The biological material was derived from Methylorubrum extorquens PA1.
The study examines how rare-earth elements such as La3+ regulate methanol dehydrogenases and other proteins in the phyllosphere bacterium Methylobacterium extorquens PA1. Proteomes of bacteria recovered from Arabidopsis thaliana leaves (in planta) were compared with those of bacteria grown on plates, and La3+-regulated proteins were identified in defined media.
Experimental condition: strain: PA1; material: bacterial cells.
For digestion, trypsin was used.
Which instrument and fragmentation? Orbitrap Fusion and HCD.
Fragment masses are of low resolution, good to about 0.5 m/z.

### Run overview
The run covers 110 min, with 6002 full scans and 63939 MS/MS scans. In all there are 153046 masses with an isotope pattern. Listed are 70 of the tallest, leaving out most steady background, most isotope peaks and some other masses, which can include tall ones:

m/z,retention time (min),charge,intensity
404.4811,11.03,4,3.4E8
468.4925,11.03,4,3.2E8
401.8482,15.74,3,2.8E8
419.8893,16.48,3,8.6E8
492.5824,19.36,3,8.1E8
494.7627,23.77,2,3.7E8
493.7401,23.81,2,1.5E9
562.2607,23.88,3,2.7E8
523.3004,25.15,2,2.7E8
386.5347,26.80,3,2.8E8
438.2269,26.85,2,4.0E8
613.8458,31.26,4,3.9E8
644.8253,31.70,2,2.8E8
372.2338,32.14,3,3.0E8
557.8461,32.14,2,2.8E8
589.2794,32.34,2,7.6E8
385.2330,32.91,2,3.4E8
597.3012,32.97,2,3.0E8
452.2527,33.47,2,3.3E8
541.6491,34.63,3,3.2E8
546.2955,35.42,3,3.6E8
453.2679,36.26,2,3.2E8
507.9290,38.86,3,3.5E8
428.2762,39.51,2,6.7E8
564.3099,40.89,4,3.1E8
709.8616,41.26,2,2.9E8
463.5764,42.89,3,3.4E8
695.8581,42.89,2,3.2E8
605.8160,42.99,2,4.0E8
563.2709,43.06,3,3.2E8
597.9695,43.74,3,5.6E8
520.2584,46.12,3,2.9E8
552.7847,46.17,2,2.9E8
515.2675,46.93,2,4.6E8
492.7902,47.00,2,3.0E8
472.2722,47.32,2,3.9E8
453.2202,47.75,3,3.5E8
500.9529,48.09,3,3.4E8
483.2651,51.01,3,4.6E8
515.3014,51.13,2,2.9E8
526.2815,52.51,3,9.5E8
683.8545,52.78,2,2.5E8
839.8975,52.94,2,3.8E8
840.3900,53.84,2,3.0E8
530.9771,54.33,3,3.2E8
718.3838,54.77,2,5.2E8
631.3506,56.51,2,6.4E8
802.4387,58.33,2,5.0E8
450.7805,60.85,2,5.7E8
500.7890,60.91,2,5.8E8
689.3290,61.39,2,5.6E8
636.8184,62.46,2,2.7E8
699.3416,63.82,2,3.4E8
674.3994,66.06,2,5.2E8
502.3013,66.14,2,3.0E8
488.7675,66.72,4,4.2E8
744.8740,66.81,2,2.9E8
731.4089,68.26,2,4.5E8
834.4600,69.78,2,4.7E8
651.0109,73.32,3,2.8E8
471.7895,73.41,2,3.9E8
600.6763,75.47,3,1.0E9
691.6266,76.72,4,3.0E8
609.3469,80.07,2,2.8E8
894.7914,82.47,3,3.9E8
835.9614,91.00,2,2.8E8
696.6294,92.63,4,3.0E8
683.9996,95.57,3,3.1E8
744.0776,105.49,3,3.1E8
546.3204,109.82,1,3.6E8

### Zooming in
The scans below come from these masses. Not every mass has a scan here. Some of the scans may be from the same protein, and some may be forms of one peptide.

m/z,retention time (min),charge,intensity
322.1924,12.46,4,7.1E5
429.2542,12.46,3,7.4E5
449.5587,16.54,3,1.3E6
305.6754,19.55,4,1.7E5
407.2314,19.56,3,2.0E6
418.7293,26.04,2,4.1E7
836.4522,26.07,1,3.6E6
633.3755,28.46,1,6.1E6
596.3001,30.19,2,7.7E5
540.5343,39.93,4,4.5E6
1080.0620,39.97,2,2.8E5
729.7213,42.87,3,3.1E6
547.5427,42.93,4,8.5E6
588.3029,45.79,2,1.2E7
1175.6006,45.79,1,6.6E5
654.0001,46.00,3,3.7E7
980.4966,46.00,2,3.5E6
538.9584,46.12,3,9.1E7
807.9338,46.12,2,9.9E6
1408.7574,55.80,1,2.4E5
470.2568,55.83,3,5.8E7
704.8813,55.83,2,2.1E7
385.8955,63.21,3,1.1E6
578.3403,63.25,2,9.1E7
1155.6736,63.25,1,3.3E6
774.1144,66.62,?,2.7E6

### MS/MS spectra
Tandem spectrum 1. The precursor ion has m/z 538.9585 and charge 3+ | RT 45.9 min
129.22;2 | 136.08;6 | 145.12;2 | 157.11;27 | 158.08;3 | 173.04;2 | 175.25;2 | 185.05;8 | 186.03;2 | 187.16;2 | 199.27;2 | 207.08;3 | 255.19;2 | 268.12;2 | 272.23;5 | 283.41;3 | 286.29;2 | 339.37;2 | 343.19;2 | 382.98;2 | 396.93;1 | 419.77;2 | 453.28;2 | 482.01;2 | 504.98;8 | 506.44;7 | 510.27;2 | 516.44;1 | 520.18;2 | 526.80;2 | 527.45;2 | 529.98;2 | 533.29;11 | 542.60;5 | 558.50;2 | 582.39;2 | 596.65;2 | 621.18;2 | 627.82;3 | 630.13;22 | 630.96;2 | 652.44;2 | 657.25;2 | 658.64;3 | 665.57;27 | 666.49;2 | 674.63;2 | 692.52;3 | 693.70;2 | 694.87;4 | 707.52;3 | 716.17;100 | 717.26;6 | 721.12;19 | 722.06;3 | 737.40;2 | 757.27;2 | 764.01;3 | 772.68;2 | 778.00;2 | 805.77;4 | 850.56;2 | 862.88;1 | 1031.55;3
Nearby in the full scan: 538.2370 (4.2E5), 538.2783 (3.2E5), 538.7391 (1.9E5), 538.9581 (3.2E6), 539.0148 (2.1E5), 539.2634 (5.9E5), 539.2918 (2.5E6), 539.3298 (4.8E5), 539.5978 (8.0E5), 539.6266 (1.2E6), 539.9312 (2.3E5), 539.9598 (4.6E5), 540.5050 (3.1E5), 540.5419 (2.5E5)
Peak assignments:
136.08: imm(Y)
157.11: y1-H2O or a2
185.05: b2
255.19: y2-NH3
272.23: y2
506.44: y4
533.29: precursor-H2O^3
630.13: y11^2
665.57: y12^2
692.52: y6
693.70: y6+i
716.17: y13^2
721.12: b14^2
772.68: y14^2
1031.55: y9
Leading candidate: ALTAARPELGEYAPR
Estimated confidence: 0.99
Protein: Polyribonucleotide nucleotidyltransferase (pnp, A9W8P8, Methylorubrum extorquens)

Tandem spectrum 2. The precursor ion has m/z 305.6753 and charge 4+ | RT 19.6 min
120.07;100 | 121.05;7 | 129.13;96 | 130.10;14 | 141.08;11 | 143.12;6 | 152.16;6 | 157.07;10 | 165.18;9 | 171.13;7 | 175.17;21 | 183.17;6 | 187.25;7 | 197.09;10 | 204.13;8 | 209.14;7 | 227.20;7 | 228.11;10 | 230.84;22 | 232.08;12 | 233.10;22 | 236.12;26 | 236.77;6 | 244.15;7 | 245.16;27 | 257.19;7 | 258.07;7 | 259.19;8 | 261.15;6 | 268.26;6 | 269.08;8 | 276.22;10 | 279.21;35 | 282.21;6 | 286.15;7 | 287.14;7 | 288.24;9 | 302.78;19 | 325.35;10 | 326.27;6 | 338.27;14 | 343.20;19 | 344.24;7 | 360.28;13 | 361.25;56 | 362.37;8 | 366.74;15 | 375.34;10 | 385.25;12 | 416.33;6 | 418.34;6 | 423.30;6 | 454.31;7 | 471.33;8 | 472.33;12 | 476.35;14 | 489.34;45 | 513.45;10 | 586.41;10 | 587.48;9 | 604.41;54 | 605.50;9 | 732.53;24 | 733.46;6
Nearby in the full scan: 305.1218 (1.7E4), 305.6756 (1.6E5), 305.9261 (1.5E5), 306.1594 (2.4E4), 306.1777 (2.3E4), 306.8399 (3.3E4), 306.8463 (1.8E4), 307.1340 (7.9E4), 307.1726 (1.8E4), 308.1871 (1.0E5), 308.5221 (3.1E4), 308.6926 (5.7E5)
Peak assignments:
120.07: imm(F)
129.13: y1-H2O
187.25: y2-NH3
204.13: y2
228.11: b2
302.78: y5^2
338.27: y6^2
343.20: y3-NH3
360.28: y3
375.34: b3
423.30: y8^2
472.33: y4-NH3
489.34: y4
604.41: y5
605.50: y5+i
732.53: y7
733.46: y7+i
Leading candidate: VKFLGADERGK
Estimated confidence: 0.99
Protein: Polyribonucleotide nucleotidyltransferase (pnp, A9W8P8, Methylorubrum extorquens)

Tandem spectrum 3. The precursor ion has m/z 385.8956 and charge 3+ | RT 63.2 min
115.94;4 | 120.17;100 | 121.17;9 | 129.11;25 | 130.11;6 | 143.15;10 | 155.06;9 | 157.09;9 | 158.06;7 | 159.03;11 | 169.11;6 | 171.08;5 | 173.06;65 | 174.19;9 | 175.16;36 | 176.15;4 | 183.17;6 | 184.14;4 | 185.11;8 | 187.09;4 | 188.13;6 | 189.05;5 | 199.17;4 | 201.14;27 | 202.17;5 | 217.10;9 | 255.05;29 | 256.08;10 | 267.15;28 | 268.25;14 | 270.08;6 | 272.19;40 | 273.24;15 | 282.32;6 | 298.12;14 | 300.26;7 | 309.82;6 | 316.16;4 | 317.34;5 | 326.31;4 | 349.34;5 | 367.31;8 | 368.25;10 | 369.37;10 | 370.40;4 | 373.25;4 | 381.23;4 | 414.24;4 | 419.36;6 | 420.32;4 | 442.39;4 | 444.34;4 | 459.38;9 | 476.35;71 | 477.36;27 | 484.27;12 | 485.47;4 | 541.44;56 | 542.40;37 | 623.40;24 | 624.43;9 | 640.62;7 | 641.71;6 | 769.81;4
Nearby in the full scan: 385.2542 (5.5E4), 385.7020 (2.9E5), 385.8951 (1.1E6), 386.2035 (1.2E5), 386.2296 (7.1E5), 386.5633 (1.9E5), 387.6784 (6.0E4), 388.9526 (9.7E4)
Peak assignments:
157.09: y1-H2O
173.06: a2
175.16: y1
183.17: b2-H2O
201.14: b2
272.19: y2
300.26: b3
367.31: y3-H2O
368.25: y3-NH3
484.27: y4
485.47: y4+i
541.44: y5
623.40: y6-NH3
624.43: y6-NH3+i
Leading candidate: SIVSEVGVLPR
Estimated confidence: 0.99
Protein: Polyribonucleotide nucleotidyltransferase (pnp, A9W8P8, Methylorubrum extorquens)

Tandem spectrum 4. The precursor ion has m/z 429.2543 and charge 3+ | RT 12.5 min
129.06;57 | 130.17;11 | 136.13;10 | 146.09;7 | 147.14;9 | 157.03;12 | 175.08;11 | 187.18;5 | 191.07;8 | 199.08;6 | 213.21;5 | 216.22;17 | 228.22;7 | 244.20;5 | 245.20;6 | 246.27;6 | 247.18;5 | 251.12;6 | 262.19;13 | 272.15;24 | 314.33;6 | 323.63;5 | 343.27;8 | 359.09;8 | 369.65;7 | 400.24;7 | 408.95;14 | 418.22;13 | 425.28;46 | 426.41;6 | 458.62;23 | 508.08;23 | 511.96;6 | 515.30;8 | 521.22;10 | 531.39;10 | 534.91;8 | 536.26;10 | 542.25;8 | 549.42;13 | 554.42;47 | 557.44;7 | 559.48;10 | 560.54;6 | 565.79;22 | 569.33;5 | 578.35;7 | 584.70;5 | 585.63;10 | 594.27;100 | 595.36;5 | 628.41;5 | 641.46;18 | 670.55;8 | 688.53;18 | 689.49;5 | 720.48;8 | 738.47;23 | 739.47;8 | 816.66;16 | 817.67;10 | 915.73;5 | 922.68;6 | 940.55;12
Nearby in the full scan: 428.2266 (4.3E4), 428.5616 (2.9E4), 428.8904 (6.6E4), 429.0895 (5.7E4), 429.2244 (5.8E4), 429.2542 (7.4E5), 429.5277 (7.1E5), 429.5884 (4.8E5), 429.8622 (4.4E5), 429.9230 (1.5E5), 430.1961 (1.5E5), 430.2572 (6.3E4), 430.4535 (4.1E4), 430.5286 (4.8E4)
Peak assignments:
129.06: a2 or y1-H2O
147.14: y1
157.03: b2
244.20: a3
246.27: y2
272.15: b3
408.95: y7^2
458.62: y8^2
508.08: y9^2
521.22: b10^2
559.48: y5
565.79: y10^2
594.27: y11^2
688.53: y6
689.49: y6+i
816.66: y7
817.67: y7+i
915.73: y8
Leading candidate: VGDVVKEGQKVK
Estimated confidence: 0.99
Protein: Polyribonucleotide nucleotidyltransferase (pnp, A9W8P8, Methylorubrum extorquens)

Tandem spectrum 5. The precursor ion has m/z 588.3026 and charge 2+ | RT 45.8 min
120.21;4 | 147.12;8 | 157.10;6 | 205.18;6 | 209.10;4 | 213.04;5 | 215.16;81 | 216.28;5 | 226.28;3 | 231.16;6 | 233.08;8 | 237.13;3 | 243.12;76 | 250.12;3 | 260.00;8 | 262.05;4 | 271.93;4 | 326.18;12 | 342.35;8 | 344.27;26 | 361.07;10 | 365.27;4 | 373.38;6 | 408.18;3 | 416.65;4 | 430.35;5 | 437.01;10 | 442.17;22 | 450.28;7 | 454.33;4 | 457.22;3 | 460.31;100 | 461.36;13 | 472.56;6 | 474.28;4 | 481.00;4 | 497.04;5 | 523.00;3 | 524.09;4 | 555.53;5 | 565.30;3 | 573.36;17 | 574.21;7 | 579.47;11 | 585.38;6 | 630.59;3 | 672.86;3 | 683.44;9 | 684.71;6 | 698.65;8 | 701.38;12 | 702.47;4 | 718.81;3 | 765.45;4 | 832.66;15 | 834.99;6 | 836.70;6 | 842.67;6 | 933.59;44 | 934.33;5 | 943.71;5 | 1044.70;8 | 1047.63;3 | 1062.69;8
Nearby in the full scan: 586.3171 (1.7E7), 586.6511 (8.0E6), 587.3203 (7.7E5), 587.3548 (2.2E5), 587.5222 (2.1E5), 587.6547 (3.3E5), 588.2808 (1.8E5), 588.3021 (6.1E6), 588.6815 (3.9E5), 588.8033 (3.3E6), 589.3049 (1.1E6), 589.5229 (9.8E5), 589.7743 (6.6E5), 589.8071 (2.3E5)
Peak assignments:
147.12: y1
215.16: a2
243.12: b2
262.05: y2
326.18: b3-H2O
342.35: y6-H2O^2
344.27: b3
442.17: y4-H2O
457.22: b4-H2O
460.31: y4
461.36: y4+i
555.53: y5-H2O
573.36: y5
574.21: y5+i
579.47: precursor-H2O^2
585.38: b5-H2O
683.44: y6-H2O
701.38: y6
702.47: y6+i
832.66: y7
933.59: y8
1044.70: y9-H2O
1062.69: y9
Leading candidate: IETMQIPTDK
Estimated confidence: 0.99
Protein: Polyribonucleotide nucleotidyltransferase (pnp, A9W8P8, Methylorubrum extorquens)

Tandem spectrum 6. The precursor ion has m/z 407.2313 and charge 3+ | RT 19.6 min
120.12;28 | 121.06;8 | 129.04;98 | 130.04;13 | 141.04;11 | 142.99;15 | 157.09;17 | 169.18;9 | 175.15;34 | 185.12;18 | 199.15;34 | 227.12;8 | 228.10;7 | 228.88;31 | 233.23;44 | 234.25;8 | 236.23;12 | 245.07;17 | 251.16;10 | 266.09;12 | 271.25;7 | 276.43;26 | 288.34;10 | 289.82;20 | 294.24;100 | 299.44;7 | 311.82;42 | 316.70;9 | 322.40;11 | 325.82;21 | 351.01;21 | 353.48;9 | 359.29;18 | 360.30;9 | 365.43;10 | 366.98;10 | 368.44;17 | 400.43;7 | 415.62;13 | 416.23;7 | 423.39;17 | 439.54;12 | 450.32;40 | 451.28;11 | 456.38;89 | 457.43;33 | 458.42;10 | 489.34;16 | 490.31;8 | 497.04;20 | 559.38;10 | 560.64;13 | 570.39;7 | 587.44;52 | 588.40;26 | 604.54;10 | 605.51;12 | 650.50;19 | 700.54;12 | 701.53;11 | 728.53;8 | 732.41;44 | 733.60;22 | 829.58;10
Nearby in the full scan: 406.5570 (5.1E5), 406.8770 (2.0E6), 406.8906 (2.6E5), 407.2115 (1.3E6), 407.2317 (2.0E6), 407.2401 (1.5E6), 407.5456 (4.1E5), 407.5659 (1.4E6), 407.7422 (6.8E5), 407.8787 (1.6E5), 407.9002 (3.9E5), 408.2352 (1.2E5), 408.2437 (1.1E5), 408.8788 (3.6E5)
The same neutral mass as scan 2, at another charge and at about the same time. Shared peaks include that scan's y4, y7 and y8^2.
Peak assignments:
120.12: imm(F)
129.04: y1-H2O
366.98: y7^2
423.39: y8^2
489.34: y4
497.04: y9^2
732.41: y7
733.60: y7+i
Leading candidate: VKFLGADERGK
Estimated confidence: 0.99
Protein: Polyribonucleotide nucleotidyltransferase (pnp, A9W8P8, Methylorubrum extorquens)

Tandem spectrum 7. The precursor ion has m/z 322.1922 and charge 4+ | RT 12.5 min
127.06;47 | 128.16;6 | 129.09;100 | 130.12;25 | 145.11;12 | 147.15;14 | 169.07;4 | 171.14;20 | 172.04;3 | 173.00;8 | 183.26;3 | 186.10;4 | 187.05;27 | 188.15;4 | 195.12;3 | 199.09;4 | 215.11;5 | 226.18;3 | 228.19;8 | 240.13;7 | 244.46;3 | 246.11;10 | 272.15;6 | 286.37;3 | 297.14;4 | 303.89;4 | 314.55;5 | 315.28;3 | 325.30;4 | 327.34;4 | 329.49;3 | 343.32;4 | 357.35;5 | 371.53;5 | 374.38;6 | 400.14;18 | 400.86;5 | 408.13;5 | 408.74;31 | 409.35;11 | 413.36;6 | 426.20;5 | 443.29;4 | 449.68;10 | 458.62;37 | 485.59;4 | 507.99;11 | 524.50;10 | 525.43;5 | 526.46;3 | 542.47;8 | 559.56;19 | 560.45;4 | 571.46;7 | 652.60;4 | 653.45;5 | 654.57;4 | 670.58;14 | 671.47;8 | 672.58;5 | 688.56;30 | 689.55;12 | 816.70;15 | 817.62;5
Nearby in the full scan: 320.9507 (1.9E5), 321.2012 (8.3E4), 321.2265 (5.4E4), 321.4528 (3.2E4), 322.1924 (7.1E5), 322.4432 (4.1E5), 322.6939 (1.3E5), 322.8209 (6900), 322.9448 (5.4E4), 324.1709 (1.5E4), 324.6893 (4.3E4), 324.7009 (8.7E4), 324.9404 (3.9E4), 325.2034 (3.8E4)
Same neutral mass as scan 4, at another charge and at about the same time. The peaks in common include that scan's y1, y2, y5, y6, y7, y7^2, y8^2 and y9^2.
Peak assignments:
129.09: a2 or y1-H2O
147.15: y1
246.11: y2
272.15: b3
374.38: y3
408.74: y7^2
458.62: y8^2
507.99: y9^2
542.47: y5-NH3
559.56: y5
560.45: y5+i
688.56: y6
689.55: y6+i
816.70: y7
817.62: y7+i
Leading candidate: VGDVVKEGQKVK
Estimated confidence: 0.99
Protein: Polyribonucleotide nucleotidyltransferase (pnp, A9W8P8, Methylorubrum extorquens)

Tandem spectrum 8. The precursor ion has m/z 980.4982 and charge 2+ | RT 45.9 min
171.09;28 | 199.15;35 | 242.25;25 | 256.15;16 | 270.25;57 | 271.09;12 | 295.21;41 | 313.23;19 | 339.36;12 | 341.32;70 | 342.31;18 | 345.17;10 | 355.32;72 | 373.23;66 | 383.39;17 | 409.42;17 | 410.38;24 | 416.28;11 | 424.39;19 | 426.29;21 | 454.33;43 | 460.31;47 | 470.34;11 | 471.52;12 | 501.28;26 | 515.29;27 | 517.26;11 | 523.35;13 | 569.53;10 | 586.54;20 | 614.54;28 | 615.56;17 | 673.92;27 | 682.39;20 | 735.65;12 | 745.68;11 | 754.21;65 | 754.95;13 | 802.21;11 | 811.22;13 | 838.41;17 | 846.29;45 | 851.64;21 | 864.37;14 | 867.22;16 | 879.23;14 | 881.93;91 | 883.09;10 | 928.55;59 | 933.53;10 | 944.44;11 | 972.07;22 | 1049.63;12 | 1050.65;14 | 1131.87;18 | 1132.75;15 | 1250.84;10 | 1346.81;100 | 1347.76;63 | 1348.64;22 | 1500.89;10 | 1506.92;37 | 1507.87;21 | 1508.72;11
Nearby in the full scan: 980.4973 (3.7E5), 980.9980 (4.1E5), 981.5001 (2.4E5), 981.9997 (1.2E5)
Peak assignments:
199.15: b2
242.25: a3
270.25: b3
313.23: a4
341.32: b4
373.23: y3
426.29: a5
454.33: b5
460.31: y4
614.54: b6
673.92: y12^2
754.21: y13^2
846.29: y15^2
1049.63: y9
1346.81: y12
1347.76: y12+i
1500.89: b14
1506.92: y13
1507.87: y13+i
Leading candidate: VVAALC(+57.02)PAEGEQKFSPEK
Estimated confidence: 0.99
Protein: Polyribonucleotide nucleotidyltransferase (pnp, A9W8P8, Methylorubrum extorquens)

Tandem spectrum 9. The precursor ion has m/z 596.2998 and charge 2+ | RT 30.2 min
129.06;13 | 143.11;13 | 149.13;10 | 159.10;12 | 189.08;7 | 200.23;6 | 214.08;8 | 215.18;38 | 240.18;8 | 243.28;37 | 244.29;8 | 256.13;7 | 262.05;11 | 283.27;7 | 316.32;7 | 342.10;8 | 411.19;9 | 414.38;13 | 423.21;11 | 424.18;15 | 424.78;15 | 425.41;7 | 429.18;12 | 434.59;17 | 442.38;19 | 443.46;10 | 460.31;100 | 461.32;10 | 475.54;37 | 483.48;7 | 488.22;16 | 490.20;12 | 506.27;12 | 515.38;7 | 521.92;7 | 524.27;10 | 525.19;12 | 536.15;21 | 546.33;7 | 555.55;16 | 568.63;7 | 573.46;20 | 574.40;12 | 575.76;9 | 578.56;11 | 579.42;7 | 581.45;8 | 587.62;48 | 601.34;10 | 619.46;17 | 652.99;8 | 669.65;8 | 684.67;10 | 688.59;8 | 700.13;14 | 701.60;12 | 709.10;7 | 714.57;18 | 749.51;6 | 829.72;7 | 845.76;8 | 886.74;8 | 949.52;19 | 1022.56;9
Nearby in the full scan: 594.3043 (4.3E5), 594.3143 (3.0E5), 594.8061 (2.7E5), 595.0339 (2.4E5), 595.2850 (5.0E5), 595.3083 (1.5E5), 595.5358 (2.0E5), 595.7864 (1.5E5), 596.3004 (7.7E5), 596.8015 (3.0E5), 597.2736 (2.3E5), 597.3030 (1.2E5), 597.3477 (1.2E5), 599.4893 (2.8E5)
Against scan 5, the neutral mass is about 15.99 Da heavier. The peaks in common include scan 5's b2, y2, y4, y5 and y6. Moved by the same mass: that scan's y8 to 949.52.
Peak assignments:
215.18: a2
243.28: b2
262.05: y2
316.32: a3
424.78: y7^2
442.38: y4-H2O
460.31: y4
461.32: y4+i
475.54: y8^2
573.46: y5
587.62: precursor-H2O^2
601.34: b5-H2O
619.46: b5
701.60: y6
714.57: b6-H2O
829.72: b7
949.52: y8
Leading candidate: IETM(+15.99)QIPTDK
Estimated confidence: 0.99
Protein: Polyribonucleotide nucleotidyltransferase (pnp, A9W8P8, Methylorubrum extorquens)

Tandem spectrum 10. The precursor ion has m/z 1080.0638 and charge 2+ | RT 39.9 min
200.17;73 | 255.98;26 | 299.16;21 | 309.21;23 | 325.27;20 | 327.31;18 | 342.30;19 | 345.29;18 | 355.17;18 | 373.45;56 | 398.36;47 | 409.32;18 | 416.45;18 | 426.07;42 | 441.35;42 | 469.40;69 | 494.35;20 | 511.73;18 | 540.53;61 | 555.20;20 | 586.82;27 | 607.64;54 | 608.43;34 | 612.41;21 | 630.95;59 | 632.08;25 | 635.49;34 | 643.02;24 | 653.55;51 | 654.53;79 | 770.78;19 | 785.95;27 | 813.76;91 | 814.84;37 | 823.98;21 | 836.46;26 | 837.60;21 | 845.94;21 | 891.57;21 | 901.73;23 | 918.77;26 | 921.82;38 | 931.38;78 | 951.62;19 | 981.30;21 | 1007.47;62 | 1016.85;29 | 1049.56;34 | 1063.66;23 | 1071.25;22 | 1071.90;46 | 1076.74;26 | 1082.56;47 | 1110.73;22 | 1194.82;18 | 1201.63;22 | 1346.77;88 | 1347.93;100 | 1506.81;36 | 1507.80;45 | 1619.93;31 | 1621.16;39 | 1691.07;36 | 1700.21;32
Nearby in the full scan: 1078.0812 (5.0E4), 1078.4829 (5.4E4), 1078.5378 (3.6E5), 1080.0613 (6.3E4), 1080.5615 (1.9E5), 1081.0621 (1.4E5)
Against scan 8, this peptide measures about 199.13 Da heavier. Shared peaks include that scan's y3, y9, y12, y13 and y15^2. Shifted by that mass: that scan's b2 to 398.36 (b4 here), b3 to 469.40 (b5 here), b4 to 540.53 (b6 here), b5 to 653.55 (b7 here), b6 to 813.76 (b8 here).
Peak assignments:
200.17: b2
299.16: b3
355.17: y3-H2O
373.45: y3
398.36: b4
469.40: b5
540.53: b6
607.64: y5
635.49: b7-H2O
653.55: b7
813.76: b8
814.84: b8+i
845.94: y15^2
931.38: y17^2
1049.56: y9
1071.25: precursor-H2O^2
1110.73: b11
1346.77: y12
1506.81: y13
1619.93: y14
1691.07: y15
1700.21: b16
Leading candidate: AKVVAALC(+57.02)PAEGEQKFSPEK
Estimated confidence: 0.99
Protein: Polyribonucleotide nucleotidyltransferase (pnp, A9W8P8, Methylorubrum extorquens)

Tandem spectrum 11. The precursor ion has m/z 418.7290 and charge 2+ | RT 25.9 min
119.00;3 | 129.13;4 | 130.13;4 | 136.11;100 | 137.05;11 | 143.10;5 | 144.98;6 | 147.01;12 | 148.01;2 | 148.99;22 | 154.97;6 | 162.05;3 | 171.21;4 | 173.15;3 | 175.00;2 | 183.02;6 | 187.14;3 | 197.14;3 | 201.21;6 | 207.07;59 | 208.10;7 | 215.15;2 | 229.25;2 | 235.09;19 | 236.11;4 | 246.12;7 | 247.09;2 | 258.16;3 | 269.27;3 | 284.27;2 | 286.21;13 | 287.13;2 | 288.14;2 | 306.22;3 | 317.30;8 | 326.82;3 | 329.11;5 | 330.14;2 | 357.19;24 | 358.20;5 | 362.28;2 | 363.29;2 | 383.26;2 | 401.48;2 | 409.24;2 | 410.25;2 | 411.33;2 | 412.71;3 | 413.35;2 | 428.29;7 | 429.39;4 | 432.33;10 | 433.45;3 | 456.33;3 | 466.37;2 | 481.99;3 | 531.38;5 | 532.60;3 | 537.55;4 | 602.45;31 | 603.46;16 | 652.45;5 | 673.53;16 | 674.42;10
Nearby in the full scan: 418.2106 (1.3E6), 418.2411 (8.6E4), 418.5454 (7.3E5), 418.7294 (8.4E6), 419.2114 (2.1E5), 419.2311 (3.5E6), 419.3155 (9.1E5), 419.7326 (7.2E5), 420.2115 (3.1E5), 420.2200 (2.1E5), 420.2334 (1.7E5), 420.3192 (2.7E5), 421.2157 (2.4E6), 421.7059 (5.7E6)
Peak assignments:
129.13: y1-H2O
130.13: y1-NH3
147.01: y1
207.07: a2
235.09: b2
246.12: y2
306.22: b3
317.30: y3
432.33: y4
433.45: y4+i
531.38: y5
602.45: y6
603.46: y6+i
673.53: y7
Leading candidate: YAAVDAVK
Estimated confidence: 0.99
Protein: Polyribonucleotide nucleotidyltransferase (pnp, A9W8P8, Methylorubrum extorquens)

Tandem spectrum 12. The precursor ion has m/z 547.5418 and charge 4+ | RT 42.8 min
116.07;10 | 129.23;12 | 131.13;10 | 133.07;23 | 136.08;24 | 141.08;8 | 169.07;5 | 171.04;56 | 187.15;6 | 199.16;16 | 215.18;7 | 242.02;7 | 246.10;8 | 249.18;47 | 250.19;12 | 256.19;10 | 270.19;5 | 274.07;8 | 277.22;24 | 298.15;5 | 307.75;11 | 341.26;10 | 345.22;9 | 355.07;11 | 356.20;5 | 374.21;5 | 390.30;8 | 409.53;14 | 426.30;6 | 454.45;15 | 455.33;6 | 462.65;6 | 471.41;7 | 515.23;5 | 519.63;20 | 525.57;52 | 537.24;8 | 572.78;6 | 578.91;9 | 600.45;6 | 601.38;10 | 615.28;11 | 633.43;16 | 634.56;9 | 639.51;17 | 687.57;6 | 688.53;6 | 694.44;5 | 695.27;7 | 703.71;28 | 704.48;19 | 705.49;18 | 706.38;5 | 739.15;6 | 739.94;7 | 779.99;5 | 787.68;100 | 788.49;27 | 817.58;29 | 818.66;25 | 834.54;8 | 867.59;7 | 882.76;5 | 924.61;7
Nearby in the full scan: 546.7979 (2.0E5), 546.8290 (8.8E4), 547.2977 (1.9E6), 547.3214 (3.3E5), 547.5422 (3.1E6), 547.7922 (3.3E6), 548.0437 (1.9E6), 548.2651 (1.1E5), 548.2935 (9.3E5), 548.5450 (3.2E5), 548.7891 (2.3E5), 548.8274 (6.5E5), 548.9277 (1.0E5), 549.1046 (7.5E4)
Relative to scan 8, the neutral mass is about 227.16 Da heavier. Recurring here: that scan's b2, b3, b4 and b5. Shifted by that mass, divided by the ion's charge: scan 8's y3 to 600.45 (y5 here), y4 to 687.57 (y6 here), y12^2 to 787.68 (y14^2 here), y13^2 to 867.59 (y15^2 here).
Peak assignments:
171.04: a2
199.16: b2
246.10: y2
270.19: b3
341.26: b4
374.21: y3
454.45: b5
455.33: b5+i
525.57: y14^3
578.91: y15^3
600.45: y5
601.38: y10-H2O^2
687.57: y6
703.71: y12^2
739.15: y13^2
787.68: y14^2
834.54: y7
867.59: y15^2
Leading candidate: VVAALC(+57.02)PAEGEQKFSPEKVK
Estimated confidence: 0.99
Protein: Polyribonucleotide nucleotidyltransferase (pnp, A9W8P8, Methylorubrum extorquens)

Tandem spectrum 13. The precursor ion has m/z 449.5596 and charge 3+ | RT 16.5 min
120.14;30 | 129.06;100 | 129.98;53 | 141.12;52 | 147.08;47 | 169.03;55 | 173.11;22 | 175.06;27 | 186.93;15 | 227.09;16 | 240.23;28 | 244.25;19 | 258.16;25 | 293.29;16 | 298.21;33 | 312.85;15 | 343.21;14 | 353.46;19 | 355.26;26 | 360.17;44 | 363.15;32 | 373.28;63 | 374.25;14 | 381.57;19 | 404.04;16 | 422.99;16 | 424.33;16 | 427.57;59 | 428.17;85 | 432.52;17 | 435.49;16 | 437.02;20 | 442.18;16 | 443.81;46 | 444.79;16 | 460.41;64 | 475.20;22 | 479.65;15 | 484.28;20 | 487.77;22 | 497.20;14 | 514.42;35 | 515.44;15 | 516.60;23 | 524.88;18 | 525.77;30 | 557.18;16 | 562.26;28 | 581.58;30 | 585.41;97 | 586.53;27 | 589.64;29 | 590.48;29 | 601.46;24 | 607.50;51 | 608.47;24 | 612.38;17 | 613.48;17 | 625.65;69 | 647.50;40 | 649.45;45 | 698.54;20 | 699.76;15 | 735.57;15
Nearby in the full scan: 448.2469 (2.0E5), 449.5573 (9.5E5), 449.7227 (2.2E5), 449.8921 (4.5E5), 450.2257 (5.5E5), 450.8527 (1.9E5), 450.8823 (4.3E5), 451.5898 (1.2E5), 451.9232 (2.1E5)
Against scan 10, the neutral mass is about 812.46 Da lighter. Recurring here: that scan's y3 and y5. Shifted by that mass: that scan's b11 to 298.21 (b3 here).
Peak assignments:
120.14: imm(F)
141.12: a2
147.08: y1
169.03: b2
298.21: b3
355.26: b4
373.28: y3
374.25: y3+i
432.52: y7^2
443.81: precursor-H2O^3
460.41: y4
484.28: b5
487.77: b9^2 or y8-H2O^2
497.20: y8^2
607.50: y5
608.47: y5+i
612.38: b6
625.65: y11^2
735.57: y6
Leading candidate: PAEGEQKFSPEK
Estimated confidence: 0.99
Protein: Polyribonucleotide nucleotidyltransferase (pnp, A9W8P8, Methylorubrum extorquens)

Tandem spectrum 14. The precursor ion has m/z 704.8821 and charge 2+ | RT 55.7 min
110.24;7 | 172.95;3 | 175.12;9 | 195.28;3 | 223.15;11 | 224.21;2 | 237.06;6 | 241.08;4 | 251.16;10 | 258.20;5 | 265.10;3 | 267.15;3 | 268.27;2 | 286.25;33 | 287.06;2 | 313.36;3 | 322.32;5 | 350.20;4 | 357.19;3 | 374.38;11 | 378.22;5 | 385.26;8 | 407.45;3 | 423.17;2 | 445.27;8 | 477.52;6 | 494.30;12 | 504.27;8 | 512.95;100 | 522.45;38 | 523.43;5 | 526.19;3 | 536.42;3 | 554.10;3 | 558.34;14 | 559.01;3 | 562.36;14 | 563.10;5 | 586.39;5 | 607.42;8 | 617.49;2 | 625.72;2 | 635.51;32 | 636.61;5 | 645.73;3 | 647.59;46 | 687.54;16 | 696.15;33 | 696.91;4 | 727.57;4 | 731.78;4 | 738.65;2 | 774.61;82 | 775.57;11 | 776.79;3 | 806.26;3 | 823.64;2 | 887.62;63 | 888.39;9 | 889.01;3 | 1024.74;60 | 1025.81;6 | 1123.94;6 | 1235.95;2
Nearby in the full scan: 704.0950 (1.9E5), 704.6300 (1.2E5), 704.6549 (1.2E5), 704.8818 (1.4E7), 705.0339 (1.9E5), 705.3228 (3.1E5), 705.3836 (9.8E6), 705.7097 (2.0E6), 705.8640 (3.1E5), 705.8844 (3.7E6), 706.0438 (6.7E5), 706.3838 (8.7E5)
Peak assignments:
110.24: imm(H)
175.12: y1
258.20: a3
286.25: b3
374.38: y3
385.26: b4
445.27: y4
494.30: a5
504.27: b5-H2O
512.95: y9^2
522.45: b5
523.43: b5+i
558.34: y5
562.36: y10^2
617.49: b6-H2O
635.51: b6
636.61: b6+i
647.59: y12^2
687.54: y6
696.15: precursor-H2O^2
774.61: y7
775.57: y7+i
823.64: a8
887.62: y8
1024.74: y9
1025.81: y9+i
1123.94: y10
Leading candidate: DGLVHISELAAQR
Estimated confidence: 0.99
Protein: Polyribonucleotide nucleotidyltransferase (pnp, A9W8P8, Methylorubrum extorquens)

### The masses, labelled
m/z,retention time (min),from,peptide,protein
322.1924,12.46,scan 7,VGDVVKEGQKVK,pnp
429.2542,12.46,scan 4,VGDVVKEGQKVK,pnp
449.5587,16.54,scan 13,PAEGEQKFSPEK,pnp
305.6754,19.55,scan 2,VKFLGADERGK,pnp
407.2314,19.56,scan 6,VKFLGADERGK,pnp
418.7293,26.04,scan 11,YAAVDAVK,pnp
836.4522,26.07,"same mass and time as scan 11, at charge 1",YAAVDAVK,pnp
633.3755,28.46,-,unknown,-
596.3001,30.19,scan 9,IETM(+15.99)QIPTDK,pnp
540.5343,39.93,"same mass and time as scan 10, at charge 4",AKVVAALC(+57.02)PAEGEQKFSPEK,pnp
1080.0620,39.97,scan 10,AKVVAALC(+57.02)PAEGEQKFSPEK,pnp
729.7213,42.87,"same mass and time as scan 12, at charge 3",VVAALC(+57.02)PAEGEQKFSPEKVK,pnp
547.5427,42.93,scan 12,VVAALC(+57.02)PAEGEQKFSPEKVK,pnp
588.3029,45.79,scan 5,IETMQIPTDK,pnp
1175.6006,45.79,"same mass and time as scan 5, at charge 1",IETMQIPTDK,pnp
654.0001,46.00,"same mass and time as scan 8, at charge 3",VVAALC(+57.02)PAEGEQKFSPEK,pnp
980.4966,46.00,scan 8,VVAALC(+57.02)PAEGEQKFSPEK,pnp
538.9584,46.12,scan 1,ALTAARPELGEYAPR,pnp
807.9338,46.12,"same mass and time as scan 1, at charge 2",ALTAARPELGEYAPR,pnp
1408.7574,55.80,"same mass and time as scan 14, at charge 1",DGLVHISELAAQR,pnp
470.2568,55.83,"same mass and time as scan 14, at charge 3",DGLVHISELAAQR,pnp
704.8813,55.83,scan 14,DGLVHISELAAQR,pnp
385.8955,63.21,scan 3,SIVSEVGVLPR,pnp
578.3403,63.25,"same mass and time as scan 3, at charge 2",SIVSEVGVLPR,pnp
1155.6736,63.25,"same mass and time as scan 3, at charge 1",SIVSEVGVLPR,pnp
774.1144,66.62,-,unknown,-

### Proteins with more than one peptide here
- Scans 1, 2, 3, 4, 5, 6, 7, 8, 9, 10, 11, 12, 13 and 14: 11 peptides of Polyribonucleotide nucleotidyltransferase (pnp, A9W8P8, Methylorubrum extorquens). These scans cover residues 266-295, 327-337, 541-565, 647-659 and 663-685 of its 745 residues.